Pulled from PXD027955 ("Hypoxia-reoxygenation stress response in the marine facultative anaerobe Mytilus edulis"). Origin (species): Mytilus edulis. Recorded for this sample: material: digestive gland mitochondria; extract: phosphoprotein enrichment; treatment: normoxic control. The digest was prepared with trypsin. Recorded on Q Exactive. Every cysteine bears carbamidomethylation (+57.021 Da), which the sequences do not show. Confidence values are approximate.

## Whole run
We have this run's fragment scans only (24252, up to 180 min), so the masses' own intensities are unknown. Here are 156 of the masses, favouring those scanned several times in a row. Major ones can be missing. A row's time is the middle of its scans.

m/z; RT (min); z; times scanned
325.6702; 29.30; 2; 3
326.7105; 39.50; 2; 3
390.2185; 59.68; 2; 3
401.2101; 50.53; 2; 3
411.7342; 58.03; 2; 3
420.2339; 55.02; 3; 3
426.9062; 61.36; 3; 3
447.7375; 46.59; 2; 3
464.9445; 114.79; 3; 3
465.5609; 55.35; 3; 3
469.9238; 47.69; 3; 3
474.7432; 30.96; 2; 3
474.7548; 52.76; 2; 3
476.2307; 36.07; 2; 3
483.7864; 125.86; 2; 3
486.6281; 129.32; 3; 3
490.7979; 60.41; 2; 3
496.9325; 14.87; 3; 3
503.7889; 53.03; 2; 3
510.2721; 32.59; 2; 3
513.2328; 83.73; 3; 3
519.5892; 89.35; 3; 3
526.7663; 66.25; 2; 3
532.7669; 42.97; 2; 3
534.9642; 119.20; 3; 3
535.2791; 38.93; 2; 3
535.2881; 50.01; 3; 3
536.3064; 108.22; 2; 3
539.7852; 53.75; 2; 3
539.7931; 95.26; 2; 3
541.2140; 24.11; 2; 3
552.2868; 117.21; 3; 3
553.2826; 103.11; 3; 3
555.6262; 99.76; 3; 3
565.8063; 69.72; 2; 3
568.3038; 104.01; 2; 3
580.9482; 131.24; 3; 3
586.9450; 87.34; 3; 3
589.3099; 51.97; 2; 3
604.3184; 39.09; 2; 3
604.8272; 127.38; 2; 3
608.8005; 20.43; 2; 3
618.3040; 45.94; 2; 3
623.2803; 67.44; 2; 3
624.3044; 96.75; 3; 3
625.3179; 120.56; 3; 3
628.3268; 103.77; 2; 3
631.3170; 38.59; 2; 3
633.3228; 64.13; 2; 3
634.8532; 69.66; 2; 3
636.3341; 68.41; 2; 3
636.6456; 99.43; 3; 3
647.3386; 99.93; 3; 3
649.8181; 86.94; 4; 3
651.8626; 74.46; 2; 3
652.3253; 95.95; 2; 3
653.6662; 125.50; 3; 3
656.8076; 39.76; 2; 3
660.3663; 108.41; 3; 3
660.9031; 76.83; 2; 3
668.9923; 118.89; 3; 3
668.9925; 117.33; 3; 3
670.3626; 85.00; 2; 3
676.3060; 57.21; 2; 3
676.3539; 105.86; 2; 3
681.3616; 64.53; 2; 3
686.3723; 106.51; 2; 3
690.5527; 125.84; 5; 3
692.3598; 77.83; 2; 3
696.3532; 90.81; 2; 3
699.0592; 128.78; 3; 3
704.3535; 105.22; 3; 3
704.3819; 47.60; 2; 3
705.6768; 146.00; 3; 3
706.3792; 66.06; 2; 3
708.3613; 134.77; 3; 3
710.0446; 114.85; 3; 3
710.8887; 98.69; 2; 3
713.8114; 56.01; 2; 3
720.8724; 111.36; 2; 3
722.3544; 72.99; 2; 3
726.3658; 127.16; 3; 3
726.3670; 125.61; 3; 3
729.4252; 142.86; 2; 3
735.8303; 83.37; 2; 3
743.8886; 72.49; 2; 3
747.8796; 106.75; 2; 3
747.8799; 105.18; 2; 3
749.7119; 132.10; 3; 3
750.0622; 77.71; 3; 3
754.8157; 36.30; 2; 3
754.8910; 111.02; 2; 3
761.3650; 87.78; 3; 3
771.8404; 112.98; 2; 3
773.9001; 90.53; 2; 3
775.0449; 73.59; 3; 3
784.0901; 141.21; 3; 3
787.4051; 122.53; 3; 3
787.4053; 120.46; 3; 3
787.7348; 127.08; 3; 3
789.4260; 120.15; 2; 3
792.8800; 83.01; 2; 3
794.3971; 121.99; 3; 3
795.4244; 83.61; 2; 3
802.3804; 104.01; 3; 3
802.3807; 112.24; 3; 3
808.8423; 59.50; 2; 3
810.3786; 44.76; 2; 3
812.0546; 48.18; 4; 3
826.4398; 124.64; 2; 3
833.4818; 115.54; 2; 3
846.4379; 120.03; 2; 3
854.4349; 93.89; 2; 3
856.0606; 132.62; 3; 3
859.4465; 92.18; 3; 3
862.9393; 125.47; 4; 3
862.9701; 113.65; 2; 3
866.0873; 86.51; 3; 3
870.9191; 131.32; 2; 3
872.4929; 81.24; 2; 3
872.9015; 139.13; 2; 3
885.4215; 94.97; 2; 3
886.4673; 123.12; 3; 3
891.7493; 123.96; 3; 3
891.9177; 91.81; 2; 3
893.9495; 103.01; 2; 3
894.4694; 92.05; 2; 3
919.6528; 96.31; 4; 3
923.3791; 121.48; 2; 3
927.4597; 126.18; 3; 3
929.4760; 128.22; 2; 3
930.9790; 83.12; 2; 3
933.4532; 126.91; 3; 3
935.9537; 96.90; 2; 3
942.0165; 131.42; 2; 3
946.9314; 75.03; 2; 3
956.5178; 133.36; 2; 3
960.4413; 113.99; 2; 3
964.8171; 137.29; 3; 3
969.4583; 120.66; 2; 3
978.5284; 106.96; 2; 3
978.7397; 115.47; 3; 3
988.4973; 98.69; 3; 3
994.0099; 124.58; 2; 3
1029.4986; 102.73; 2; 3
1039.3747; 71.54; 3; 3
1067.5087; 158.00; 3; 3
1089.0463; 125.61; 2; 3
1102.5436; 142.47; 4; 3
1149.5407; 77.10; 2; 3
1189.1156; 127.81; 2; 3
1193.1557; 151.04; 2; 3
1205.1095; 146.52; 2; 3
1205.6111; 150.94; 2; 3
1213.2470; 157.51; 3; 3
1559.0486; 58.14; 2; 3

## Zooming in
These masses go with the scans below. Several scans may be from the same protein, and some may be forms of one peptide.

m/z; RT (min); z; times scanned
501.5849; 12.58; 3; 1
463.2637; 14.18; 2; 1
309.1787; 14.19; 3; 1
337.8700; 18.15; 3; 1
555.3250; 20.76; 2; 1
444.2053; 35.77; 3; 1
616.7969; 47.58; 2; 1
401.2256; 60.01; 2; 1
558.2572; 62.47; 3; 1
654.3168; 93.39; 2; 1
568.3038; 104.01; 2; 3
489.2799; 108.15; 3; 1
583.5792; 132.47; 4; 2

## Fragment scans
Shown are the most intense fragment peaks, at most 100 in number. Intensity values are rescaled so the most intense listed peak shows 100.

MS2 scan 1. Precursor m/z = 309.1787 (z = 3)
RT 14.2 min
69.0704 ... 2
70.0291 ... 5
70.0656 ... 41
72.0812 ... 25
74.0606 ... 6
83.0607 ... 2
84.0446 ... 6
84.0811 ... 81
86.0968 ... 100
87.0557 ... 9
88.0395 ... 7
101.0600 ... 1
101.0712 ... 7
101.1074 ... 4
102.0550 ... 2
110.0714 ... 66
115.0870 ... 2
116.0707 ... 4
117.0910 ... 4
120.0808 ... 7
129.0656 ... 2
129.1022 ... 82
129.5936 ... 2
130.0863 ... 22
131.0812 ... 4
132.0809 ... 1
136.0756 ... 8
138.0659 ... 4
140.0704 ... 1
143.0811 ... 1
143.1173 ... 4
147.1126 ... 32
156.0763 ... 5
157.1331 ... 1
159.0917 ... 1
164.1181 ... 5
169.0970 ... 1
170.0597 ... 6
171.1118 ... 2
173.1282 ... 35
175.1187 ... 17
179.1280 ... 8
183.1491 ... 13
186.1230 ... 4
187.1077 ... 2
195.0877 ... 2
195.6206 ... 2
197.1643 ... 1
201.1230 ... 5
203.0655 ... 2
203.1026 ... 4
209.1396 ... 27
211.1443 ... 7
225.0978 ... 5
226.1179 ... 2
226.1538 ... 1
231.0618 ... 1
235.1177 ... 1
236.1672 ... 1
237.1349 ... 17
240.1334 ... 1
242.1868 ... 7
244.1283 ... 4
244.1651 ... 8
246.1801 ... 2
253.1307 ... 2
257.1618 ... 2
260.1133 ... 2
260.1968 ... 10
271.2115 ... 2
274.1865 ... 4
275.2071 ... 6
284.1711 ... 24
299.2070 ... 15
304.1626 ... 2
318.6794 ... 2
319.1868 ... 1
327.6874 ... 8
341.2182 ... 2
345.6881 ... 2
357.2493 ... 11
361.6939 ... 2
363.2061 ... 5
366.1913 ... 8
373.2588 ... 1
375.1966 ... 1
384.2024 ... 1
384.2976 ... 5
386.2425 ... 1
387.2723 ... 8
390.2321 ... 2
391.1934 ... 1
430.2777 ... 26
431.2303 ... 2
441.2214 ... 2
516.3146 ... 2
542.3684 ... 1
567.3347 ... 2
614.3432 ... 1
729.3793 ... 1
Fragment assignments: 175.1187 y1 +R, 274.1865 y2 +V, 373.2588 y3 +V, 430.2777 y4 +G, 567.3347 y5 +H, 284.1711 y5++, 327.6874 y6++ +S, 363.2061 y7++ +A, 201.1230 b2 +SL, 257.1618 y2-NH3, 318.6794 y6-H2O++, 173.1282 a2, 244.1651 a3, 72.0812 V immonium, 86.0968 L/I immonium, 110.0714 H immonium
Putative IDs:
#1 SLASHGVVR (0.99)
Protein: SLC5A9 (MEDL_20373, A0A8S3RGY4)

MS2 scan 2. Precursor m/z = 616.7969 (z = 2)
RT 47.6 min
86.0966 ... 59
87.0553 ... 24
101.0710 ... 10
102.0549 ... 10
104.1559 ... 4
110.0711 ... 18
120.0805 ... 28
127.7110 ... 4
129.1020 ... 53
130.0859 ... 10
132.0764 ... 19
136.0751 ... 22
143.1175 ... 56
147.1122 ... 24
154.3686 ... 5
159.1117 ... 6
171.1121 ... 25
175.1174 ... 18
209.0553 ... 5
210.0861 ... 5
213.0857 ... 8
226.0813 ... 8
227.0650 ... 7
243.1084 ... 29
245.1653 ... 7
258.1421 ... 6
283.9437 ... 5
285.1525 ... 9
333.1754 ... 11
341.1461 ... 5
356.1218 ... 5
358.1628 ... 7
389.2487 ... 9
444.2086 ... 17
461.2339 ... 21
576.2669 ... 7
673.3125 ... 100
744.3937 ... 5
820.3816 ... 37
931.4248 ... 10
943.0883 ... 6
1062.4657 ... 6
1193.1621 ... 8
Fragment assignments: 147.1122 y1 +K, 333.1754 y3 +GE, 461.2339 y4 +Q, 673.3125 y6 +PD, 820.3816 y7 +F, 171.1121 b2 +GI, 285.1525 b3 +N, 129.1020 y1-H2O, 130.0859 y1-NH3, 258.1421 y2-H2O, 444.2086 y4-NH3, 143.1175 a2, 213.0857 PD internal, 243.1084 NQ internal, 341.1461 PDQ internal, 86.0966 L/I immonium, 87.0553 N immonium, 101.0710 Q immonium, 102.0549 E immonium, 120.0805 F immonium
Putative IDs:
#1 GINQFPDQGEK (0.99)
Protein: SLC12A4_6 (MEDL_64406, A0A8S3VH39)

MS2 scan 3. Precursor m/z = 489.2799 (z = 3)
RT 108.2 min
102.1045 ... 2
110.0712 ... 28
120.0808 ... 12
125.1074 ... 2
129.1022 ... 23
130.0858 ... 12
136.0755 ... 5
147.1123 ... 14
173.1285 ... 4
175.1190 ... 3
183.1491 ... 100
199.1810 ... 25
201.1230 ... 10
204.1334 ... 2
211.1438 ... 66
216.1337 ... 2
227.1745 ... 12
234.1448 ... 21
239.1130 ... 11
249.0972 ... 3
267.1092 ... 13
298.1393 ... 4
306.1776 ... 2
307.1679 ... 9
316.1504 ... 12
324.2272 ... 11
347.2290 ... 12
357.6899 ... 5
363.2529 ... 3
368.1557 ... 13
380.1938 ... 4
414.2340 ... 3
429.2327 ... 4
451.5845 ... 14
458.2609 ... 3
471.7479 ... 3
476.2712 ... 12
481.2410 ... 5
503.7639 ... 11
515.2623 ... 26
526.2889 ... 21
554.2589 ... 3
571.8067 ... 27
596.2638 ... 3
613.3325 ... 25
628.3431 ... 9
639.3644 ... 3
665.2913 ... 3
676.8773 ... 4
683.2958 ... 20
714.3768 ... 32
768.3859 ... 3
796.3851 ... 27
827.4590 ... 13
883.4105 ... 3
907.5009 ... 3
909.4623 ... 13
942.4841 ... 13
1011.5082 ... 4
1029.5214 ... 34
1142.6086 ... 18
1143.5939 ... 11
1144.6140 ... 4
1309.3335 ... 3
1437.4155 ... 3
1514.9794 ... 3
Fragment assignments: 147.1123 y1 +K, 234.1448 y2 +S, 347.2290 y3 +I, 476.2712 y4 +E, 613.3325 y5 +H, 307.1679 y5++, 714.3768 y6 +T, 357.6899 y6++, 827.4590 y7 +I, 414.2340 y7++, 942.4841 y8 +D, 471.7479 y8++, 1029.5214 y9 +S, 515.2623 y9++, 1142.6086 y10 +L, 571.8067 y10++, 628.3431 y11++ +L, 676.8773 y12++ +P, 451.5845 y12+++, 211.1438 b2 +IP, 324.2272 b3 +L, 639.3644 b6 +LSD, 129.1022 y1-H2O, 130.0858 y1-NH3, 216.1337 y2-H2O, 458.2609 y4-H2O, 1011.5082 y9-H2O, 183.1491 a2, 173.1285 LS-CO internal, 199.1810 LL-CO internal, 201.1230 LS internal, 227.1745 LL internal, 239.1130 TH internal, 249.0972 HE-H2O internal, 267.1092 HE internal, 298.1393 LSD-H2O internal, 316.1504 LSD internal, 368.1557 THE internal, 380.1938 HEI internal, 429.2327 LLSD internal, 481.2410 ITHE internal, 526.2889 PLLSD internal, 110.0712 H immonium
Putative IDs:
#1 IPLLSDITHEISK (0.99)
Protein: Thioredoxin peroxidase (MEDL_43228, A0A8S3T933)

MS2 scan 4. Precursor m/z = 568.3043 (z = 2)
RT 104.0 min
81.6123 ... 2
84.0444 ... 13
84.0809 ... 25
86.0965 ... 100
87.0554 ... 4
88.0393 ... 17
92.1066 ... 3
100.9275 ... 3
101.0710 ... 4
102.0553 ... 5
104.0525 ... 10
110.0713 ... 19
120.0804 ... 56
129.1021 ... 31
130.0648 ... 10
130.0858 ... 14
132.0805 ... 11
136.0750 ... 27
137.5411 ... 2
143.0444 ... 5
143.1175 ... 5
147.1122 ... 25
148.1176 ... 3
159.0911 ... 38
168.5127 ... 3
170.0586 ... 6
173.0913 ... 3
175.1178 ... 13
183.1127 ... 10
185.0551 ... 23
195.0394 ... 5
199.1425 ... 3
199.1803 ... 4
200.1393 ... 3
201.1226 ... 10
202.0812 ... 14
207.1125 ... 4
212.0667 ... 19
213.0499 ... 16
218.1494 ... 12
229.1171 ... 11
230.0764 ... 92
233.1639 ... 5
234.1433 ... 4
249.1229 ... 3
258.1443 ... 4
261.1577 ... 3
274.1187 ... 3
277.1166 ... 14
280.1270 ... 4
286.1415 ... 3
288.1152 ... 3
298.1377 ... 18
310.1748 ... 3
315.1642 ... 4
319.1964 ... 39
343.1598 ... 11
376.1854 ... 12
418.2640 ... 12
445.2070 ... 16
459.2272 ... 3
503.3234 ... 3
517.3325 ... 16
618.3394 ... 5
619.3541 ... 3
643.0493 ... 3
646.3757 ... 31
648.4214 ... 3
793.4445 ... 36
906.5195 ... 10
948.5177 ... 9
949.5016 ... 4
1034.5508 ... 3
Fragment assignments: 147.1122 y1 +K, 218.1494 y2 +A, 319.1964 y3 +T, 418.2640 y4 +V, 517.3325 y5 +V, 646.3757 y6 +E, 793.4445 y7 +F, 906.5195 y8 +L, 230.0764 b2 +DN, 343.1598 b3 +L, 129.1021 y1-H2O, 130.0858 y1-NH3, 200.1393 y2-H2O, 201.1226 y2-NH3, 212.0667 b2-H2O, 213.0499 b2-NH3, 88.0393 a1, 202.0812 a2, 315.1642 a3, 173.0913 TA internal, 199.1425 VV internal, 229.1171 EV internal, 233.1639 LF-CO internal, 249.1229 FE-CO internal, 261.1577 LF internal, 277.1166 FE internal, 376.1854 FEV internal, 84.0444 E-H2O immonium, 84.0809 K-NH3 immonium, 86.0965 L/I immonium, 87.0554 N immonium, 102.0553 E immonium, 120.0804 F immonium, 148.1176 y1 13C
Putative IDs:
#1 DNLFEVVTAK (0.99)
Protein: Pleckstrin homology domain-containing family A member 1 (MEDL_1645, A0A8S3PTU4)

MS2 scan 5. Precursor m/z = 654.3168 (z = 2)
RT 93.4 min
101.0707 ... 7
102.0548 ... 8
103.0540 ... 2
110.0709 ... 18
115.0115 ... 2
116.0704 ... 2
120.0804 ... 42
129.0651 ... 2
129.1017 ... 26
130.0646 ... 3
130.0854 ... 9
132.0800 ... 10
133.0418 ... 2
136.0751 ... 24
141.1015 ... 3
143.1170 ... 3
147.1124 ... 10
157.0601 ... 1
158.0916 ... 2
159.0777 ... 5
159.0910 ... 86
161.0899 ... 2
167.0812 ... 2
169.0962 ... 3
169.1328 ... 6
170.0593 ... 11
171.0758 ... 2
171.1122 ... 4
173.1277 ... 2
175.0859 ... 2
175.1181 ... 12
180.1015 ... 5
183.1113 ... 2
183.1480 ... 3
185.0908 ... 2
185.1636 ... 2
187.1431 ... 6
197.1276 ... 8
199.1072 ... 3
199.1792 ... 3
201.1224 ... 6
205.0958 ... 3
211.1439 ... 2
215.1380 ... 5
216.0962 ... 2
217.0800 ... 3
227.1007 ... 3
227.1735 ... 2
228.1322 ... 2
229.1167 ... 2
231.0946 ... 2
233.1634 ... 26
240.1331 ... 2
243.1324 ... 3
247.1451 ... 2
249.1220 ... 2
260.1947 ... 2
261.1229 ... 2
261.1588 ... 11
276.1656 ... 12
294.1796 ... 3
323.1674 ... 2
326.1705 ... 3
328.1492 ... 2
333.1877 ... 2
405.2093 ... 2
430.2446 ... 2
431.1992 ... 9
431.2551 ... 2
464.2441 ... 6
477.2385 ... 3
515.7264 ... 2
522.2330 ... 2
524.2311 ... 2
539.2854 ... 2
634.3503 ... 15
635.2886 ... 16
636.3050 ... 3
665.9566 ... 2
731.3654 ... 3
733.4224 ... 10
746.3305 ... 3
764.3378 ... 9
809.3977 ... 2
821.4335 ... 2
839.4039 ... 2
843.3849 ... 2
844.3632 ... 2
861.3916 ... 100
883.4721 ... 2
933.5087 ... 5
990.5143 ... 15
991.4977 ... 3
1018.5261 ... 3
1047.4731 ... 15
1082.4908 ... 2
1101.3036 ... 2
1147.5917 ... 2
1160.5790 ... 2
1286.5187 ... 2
Fragment assignments: 175.1181 y1 +R, 276.1656 y2 +T, 405.2093 y3 +E, 764.3378 y6 +ETE, 861.3916 y7 +P, 431.1992 y7++, 1047.4731 y8 +W, 261.1588 b2 +LF, 158.0916 y1-NH3, 746.3305 y6-H2O, 843.3849 y7-H2O, 844.3632 y7-NH3, 515.7264 y8-NH3++, 233.1634 a2, 199.1072 PE-CO internal, 227.1007 PE internal, 231.0946 ET internal, 328.1492 PET internal, 102.0548 E immonium, 120.0804 F immonium, 159.0910 W immonium
Putative IDs:
#1 LFWPETEETR (0.99)
Protein: SLC28A (MEDL_43005, A0A8S3TF34)

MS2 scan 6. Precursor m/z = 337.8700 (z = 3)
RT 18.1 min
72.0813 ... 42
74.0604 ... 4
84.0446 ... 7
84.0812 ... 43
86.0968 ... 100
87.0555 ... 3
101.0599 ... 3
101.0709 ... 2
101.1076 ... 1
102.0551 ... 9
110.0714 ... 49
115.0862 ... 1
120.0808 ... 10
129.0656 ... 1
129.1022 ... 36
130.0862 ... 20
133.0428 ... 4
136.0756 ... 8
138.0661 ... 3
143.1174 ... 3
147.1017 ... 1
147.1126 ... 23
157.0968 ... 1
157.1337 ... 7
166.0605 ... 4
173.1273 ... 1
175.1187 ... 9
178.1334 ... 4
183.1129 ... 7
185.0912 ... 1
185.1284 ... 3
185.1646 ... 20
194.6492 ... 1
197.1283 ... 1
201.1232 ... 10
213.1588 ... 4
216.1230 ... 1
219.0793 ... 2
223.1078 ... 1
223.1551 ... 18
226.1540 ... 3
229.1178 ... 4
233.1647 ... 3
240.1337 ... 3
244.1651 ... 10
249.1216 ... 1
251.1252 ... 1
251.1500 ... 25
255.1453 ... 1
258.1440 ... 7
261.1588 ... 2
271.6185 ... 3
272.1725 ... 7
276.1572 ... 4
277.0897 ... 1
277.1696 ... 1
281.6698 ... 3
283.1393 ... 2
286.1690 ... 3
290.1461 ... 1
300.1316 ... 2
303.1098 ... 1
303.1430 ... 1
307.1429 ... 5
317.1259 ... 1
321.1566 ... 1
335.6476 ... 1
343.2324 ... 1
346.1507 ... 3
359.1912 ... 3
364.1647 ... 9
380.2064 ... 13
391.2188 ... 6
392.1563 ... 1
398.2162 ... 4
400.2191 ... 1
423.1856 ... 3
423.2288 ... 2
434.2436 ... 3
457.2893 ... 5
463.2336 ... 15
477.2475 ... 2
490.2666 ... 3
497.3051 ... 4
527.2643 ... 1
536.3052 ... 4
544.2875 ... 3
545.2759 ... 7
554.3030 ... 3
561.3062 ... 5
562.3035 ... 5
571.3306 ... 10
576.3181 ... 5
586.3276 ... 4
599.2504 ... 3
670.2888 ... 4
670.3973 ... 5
Fragment assignments: 175.1187 y1 +R, 272.1725 y2 +P, 457.2893 y4 +GK, 571.3306 y5 +N, 286.1690 y5++, 670.3973 y6 +V, 400.2191 y7++ +E, 213.1588 b2 +LV, 255.1453 y2-NH3, 554.3030 y5-NH3, 391.2188 y7-H2O++, 185.1646 a2, 72.0813 V immonium, 84.0446 E-H2O immonium, 84.0812 K-NH3 immonium, 86.0968 L/I immonium, 87.0555 N immonium, 101.1076 K immonium, 102.0551 E immonium
Putative IDs:
#1 LVEVNGKPR (0.99)
Protein: Nicotinate phosphoribosyltransferase (MEDL_35238, A0A8S3SM11)

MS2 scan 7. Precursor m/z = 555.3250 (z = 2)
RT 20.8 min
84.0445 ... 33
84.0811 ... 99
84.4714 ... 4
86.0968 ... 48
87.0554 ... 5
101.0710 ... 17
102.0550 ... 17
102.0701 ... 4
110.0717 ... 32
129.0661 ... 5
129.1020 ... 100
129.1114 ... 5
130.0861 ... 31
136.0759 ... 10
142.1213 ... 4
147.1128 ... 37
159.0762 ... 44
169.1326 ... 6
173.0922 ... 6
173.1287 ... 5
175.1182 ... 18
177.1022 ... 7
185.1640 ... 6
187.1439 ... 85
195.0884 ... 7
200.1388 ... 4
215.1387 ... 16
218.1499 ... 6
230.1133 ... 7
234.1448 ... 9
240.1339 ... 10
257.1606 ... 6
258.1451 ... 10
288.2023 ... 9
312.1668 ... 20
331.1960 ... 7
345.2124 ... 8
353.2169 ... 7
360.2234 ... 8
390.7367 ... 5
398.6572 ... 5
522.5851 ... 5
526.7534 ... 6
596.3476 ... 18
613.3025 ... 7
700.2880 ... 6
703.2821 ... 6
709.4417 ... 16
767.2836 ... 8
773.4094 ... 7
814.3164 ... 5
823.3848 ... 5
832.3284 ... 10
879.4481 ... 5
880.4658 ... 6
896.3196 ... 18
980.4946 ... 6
Fragment assignments: -
Putative IDs: unassigned

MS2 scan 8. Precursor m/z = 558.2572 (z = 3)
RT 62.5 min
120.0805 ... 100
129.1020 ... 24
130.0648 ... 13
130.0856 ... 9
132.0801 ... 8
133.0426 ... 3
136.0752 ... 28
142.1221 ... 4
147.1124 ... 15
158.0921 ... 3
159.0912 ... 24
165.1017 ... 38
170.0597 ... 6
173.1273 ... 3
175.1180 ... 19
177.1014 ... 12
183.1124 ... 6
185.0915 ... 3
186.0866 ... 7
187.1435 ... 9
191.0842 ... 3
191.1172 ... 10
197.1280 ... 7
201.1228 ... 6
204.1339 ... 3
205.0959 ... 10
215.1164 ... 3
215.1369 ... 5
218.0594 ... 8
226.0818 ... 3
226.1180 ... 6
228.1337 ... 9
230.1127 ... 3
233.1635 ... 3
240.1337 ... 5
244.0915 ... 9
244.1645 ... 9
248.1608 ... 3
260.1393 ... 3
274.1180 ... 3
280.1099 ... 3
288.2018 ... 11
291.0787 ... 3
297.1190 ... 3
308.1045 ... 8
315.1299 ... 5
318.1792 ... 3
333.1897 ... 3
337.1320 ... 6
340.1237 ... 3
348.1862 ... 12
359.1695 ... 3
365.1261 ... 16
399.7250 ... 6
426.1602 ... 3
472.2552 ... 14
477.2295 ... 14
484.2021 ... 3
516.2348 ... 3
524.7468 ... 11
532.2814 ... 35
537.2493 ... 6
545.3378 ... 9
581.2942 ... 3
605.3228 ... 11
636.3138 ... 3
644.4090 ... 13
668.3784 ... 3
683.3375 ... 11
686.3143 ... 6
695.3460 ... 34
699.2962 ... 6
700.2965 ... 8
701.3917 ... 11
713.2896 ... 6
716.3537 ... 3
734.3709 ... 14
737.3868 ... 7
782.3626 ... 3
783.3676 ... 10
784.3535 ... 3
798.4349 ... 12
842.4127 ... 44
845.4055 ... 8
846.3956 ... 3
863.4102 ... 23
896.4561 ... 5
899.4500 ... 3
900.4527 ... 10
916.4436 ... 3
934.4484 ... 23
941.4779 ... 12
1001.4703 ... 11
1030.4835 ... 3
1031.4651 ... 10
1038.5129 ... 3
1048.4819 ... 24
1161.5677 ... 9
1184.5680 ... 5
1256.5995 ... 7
Fragment assignments: 147.1124 y1 +K, 204.1339 y2 +G, 348.1862 y4 +GS, 477.2295 y5 +E, 605.3228 y6 +K, 734.3709 y7 +E, 863.4102 y8 +E, 934.4484 y9 +A, 1048.4819 y10 +N, 524.7468 y10++, 1161.5677 y11 +L, 581.2942 y11++, 683.3375 y13++ +GF, 308.1045 b2 +FC, 365.1261 b3 +G, 129.1020 y1-H2O, 130.0856 y1-NH3, 230.1127 y5-H2O++, 716.3537 y7-H2O, 359.1695 y7-NH3++, 845.4055 y8-H2O, 916.4436 y9-H2O, 1030.4835 y10-H2O, 1031.4651 y10-NH3, 516.2348 y10-NH3++, 280.1099 a2, 337.1320 a3, 297.1190 NAE-H2O internal, 315.1299 NAE internal, 318.1792 GFL internal, 120.0805 F immonium, 133.0426 C(cam) immonium
Putative IDs:
#1 FCGFLNAEEKEGSGK (0.99)
Protein: Pleckstrin homology domain-containing family A member 1 (MEDL_1645, A0A8S3PTU4)

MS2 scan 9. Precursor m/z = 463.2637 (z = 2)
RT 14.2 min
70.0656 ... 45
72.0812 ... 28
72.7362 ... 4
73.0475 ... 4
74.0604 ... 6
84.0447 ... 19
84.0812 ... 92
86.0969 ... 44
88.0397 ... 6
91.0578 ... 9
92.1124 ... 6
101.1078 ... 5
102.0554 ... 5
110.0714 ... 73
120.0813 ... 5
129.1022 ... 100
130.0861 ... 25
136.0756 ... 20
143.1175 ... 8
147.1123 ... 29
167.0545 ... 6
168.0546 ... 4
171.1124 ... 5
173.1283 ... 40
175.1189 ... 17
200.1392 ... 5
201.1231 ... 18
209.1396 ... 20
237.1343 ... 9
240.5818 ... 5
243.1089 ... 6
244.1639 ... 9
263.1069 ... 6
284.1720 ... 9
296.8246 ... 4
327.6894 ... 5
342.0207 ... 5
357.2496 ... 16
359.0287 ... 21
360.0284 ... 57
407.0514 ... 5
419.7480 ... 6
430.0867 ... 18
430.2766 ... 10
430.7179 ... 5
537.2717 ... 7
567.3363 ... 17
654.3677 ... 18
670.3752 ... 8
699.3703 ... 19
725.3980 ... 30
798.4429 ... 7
The same neutral mass as scan 1, at another charge and at about the same time. Recurring here: scan 1's b2, y1, y4, y5, y5++ and y6++.
Fragment assignments: 175.1189 y1 +R, 430.2766 y4 +GVV, 567.3363 y5 +H, 284.1720 y5++, 654.3677 y6 +S, 327.6894 y6++, 725.3980 y7 +A, 419.7480 y8++ +L, 201.1231 b2 +SL, 173.1283 a2, 244.1639 a3, 72.0812 V immonium, 86.0969 L/I immonium, 110.0714 H immonium
Putative IDs:
#1 SLASHGVVR (0.99)
Protein: SLC5A9 (MEDL_20373, A0A8S3RGY4)

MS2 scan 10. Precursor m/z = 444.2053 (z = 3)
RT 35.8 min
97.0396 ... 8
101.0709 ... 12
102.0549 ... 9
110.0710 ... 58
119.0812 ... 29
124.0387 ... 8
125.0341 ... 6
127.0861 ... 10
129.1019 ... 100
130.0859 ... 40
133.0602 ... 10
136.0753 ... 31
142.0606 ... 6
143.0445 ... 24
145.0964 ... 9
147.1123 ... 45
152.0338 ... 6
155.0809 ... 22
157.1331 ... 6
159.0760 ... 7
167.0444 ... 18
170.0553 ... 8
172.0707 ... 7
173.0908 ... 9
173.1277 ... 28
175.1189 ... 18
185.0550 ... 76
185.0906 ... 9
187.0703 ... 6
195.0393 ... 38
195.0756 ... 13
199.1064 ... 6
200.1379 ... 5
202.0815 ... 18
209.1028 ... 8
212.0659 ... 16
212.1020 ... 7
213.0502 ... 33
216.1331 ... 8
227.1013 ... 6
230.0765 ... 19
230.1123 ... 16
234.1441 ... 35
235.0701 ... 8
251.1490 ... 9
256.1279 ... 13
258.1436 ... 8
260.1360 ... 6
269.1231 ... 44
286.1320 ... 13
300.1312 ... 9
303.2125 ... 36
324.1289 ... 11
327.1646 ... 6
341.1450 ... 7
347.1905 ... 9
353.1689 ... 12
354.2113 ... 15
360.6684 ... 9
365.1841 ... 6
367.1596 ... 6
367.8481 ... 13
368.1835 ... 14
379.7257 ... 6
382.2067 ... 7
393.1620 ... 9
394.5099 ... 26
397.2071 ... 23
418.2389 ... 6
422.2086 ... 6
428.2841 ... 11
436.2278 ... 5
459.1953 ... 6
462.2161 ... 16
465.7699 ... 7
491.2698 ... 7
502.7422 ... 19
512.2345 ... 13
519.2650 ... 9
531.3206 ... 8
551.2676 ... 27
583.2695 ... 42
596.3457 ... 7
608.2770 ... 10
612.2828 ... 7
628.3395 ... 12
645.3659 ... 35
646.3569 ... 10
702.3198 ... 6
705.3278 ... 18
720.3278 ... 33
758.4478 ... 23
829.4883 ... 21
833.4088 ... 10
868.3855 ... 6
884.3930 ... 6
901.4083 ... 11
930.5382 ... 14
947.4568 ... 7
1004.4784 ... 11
Fragment assignments: 147.1123 y1 +K, 234.1441 y2 +S, 397.2071 y3 +Y, 199.1064 y3++, 512.2345 y4 +D, 583.2695 y5 +A, 720.3278 y6 +H, 360.6684 y6++, 833.4088 y7 +L, 947.4568 y8 +N, 1004.4784 y9 +G, 502.7422 y9++, 551.2676 y10++ +P, 367.8481 y10+++, 230.0765 b2 +DN, 129.1019 y1-H2O, 130.0859 y1-NH3, 216.1331 y2-H2O, 702.3198 y6-H2O, 212.0659 b2-H2O, 213.0502 b2-NH3, 202.0815 a2, 269.1231 NPG internal, 324.1289 HAD internal, 382.2067 PGNL internal, 436.2278 NLHA internal, 519.2650 PGNLH internal, 110.0710 H immonium, 136.0753 Y immonium, 368.1835 y10+++ 13C
Putative IDs:
#1 DNPGNLHADYSK (0.99)
Protein: Pleckstrin homology domain-containing family A member 1 (MEDL_1645, A0A8S3PTU4)

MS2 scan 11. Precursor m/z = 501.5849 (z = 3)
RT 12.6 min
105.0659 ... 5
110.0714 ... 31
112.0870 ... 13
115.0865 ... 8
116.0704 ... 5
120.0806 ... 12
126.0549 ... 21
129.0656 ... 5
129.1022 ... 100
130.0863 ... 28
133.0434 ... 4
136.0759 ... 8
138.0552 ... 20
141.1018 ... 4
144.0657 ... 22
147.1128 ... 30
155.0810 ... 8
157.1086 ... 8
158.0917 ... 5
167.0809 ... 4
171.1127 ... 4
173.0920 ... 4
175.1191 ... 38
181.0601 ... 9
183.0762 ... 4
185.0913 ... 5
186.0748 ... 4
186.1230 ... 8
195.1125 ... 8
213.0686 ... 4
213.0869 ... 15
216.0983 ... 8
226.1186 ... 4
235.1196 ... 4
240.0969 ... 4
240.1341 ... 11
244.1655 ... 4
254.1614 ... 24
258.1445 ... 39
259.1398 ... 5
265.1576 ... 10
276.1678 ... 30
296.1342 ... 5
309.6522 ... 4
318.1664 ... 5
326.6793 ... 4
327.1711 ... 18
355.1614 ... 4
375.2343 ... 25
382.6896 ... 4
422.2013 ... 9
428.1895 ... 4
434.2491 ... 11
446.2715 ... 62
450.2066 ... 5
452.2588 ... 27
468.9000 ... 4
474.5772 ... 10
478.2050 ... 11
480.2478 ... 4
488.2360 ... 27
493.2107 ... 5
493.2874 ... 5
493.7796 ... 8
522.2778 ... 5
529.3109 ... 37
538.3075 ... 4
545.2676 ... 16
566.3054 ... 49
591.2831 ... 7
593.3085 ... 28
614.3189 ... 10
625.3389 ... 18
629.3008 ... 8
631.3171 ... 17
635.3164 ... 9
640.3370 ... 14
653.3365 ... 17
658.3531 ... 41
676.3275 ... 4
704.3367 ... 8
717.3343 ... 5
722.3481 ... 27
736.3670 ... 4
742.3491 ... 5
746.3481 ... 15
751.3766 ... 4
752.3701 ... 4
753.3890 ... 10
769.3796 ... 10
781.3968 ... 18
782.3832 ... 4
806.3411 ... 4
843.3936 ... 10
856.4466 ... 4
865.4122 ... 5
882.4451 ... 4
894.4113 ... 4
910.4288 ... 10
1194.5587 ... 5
Fragment assignments: 175.1191 y1 +R, 276.1678 y2 +T, 375.2343 y3 +V, 446.2715 y4 +A, 593.3085 y5 +M(+15.99), 722.3481 y6 +E, 254.1614 b2 +RP, 452.2588 b4 +PT, 566.3054 b5 +N, 653.3365 b6 +S, 327.1711 b6++, 781.3968 b7 +Q, 910.4288 b8 +E, 157.1086 y1-H2O, 158.0917 y1-NH3, 259.1398 y2-NH3, 529.3109 y5-CH4SO, 658.3531 y6-CH4SO, 704.3367 y6-H2O, 434.2491 b4-H2O, 318.1664 b6-H2O++, 382.6896 b7-NH3++, 538.3075 a5, 625.3389 a6, 882.4451 a8, 480.2478 prec-CH4SO+++, 112.0870 R-NH3 immonium
Putative IDs:
#1 RPPTNSQEM(+15.99)AVTR (0.99)
Protein: Pleckstrin homology domain-containing family A member 1 (MEDL_1645, A0A8S3PTU4)

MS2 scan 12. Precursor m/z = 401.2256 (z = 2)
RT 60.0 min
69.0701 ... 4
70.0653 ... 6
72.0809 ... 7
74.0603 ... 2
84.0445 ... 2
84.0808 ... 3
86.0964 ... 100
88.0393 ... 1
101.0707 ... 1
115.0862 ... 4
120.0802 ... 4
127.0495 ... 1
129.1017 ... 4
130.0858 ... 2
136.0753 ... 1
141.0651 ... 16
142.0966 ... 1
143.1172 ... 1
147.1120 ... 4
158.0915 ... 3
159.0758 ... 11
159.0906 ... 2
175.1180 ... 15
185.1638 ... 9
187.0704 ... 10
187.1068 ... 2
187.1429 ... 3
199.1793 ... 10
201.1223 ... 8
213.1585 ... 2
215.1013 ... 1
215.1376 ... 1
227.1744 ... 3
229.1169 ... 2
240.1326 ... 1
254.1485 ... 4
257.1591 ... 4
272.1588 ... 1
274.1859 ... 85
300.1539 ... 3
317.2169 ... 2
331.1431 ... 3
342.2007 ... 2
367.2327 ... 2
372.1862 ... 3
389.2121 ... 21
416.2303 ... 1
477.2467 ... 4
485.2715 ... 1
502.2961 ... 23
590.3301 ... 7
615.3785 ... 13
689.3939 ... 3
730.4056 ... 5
Fragment assignments: 175.1180 y1 +R, 274.1859 y2 +V, 389.2121 y3 +D, 502.2961 y4 +I, 615.3785 y5 +I, 730.4056 y6 +D, 187.0704 b2 +AD, 300.1539 b3 +I, 158.0915 y1-NH3, 257.1591 y2-NH3, 372.1862 y3-NH3, 485.2715 y4-NH3, 159.0758 a2, 272.1588 a3, 187.1068 DV-CO internal, 199.1793 II-CO internal, 201.1223 DI-CO internal, 215.1013 DV internal, 227.1744 II internal, 229.1169 DI internal, 342.2007 DII internal, 72.0809 V immonium, 86.0964 L/I immonium, 88.0393 D immonium
Putative IDs:
#1 ADIIDVR (0.99)
Protein: Pleckstrin homology domain-containing family A member 1 (MEDL_1645, A0A8S3PTU4)

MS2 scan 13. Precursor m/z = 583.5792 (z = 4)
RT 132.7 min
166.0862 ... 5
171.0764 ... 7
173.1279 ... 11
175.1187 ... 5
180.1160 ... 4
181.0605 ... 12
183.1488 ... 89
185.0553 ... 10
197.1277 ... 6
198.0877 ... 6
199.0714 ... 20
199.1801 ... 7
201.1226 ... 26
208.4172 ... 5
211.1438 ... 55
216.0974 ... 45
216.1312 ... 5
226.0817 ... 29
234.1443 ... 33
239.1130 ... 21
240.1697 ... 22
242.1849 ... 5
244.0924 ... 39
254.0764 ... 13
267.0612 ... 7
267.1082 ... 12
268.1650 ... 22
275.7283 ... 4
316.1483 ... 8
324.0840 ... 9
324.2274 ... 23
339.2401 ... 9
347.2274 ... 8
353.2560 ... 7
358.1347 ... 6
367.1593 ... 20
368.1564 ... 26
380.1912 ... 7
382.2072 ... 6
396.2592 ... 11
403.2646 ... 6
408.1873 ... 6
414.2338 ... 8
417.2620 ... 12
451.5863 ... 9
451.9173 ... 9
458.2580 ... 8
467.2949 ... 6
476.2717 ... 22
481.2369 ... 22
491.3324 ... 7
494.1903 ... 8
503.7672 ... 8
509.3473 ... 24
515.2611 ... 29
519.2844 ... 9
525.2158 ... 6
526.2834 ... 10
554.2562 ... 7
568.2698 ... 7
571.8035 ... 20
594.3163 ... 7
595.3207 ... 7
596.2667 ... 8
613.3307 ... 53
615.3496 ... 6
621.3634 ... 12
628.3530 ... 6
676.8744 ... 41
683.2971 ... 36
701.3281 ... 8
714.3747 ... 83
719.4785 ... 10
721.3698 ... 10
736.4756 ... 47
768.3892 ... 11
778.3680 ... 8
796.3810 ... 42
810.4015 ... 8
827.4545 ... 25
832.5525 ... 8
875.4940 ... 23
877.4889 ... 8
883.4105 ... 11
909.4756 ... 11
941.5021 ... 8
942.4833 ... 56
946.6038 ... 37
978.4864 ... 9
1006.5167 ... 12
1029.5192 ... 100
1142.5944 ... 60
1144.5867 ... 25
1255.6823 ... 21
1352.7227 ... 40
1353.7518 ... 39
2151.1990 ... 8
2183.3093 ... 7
Against scan 3, the neutral mass is about 865.47 Da heavier. Recurring here: that scan's y8, y9, y9++, y10, y10++, y11++, y12++ and y12+++.
Fragment assignments: 234.1443 y2 +SK, 347.2274 y3 +I, 476.2717 y4 +E, 613.3307 y5 +H, 714.3747 y6 +T, 827.4545 y7 +I, 414.2338 y7++, 942.4833 y8 +D, 1029.5192 y9 +S, 515.2611 y9++, 1142.5944 y10 +L, 571.8035 y10++, 1255.6823 y11 +L, 628.3530 y11++, 1352.7227 y12 +P, 676.8744 y12++, 451.5863 y12+++, 244.0924 b2 +NE, 358.1347 b4 +GG, 216.1312 y2-H2O, 458.2580 y4-H2O, 595.3207 y5-H2O, 226.0817 b2-H2O, 216.0974 a2, 173.1279 LS-CO internal, 183.1488 PI-CO internal, 201.1226 LS internal, 211.1438 PI internal, 239.1130 TH internal, 242.1849 IK internal, 267.1082 HE internal, 268.1650 LGP internal, 316.1483 LSD internal, 324.2274 IPL internal, 339.2401 PIK internal, 368.1564 THE internal, 380.1912 HEI internal, 396.2592 GPIK internal, 481.2369 ITHE internal, 526.2834 PLLSD internal, 451.9173 y12+++ 13C
Putative IDs:
#1 NEGGLGPIKIPLLSDITHEISK (0.99)
Protein: Thioredoxin peroxidase (MEDL_43228, A0A8S3T933)

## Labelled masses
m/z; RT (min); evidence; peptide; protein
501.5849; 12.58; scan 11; RPPTNSQEM(+15.99)AVTR; Pleckstrin homology domain-containing family A member 1 (A0A8S3PTU4)
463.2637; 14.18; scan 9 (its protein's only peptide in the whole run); SLASHGVVR; SLC5A9 (A0A8S3RGY4) (rests on one peptide)
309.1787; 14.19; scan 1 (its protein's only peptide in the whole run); SLASHGVVR; SLC5A9 (A0A8S3RGY4) (rests on one peptide)
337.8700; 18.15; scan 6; LVEVNGKPR; Nicotinate phosphoribosyltransferase (A0A8S3SM11)
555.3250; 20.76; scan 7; not assigned; -
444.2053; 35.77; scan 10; DNPGNLHADYSK; Pleckstrin homology domain-containing family A member 1 (A0A8S3PTU4)
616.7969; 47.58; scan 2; GINQFPDQGEK; SLC12A4_6 (A0A8S3VH39)
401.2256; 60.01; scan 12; ADIIDVR; Pleckstrin homology domain-containing family A member 1 (A0A8S3PTU4)
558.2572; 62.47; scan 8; FCGFLNAEEKEGSGK; Pleckstrin homology domain-containing family A member 1 (A0A8S3PTU4)
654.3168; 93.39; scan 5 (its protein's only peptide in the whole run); LFWPETEETR; SLC28A (A0A8S3TF34) (rests on one peptide)
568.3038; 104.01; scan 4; DNLFEVVTAK; Pleckstrin homology domain-containing family A member 1 (A0A8S3PTU4)
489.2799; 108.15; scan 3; IPLLSDITHEISK; Thioredoxin peroxidase (A0A8S3T933)
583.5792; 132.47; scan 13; NEGGLGPIKIPLLSDITHEISK; Thioredoxin peroxidase (A0A8S3T933)

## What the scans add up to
- Scans 3 and 13: 2 peptides of Thioredoxin peroxidase (MEDL_43228, A0A8S3T933). These scans cover residues 148-169 of its 257 residues.
- Scans 4, 8, 10, 11 and 12: 5 peptides of Pleckstrin homology domain-containing family A member 1 (MEDL_1645, A0A8S3PTU4). These scans cover residues 10-24, 44-55, 221-227, 237-246 and 291-303 of its 335 residues.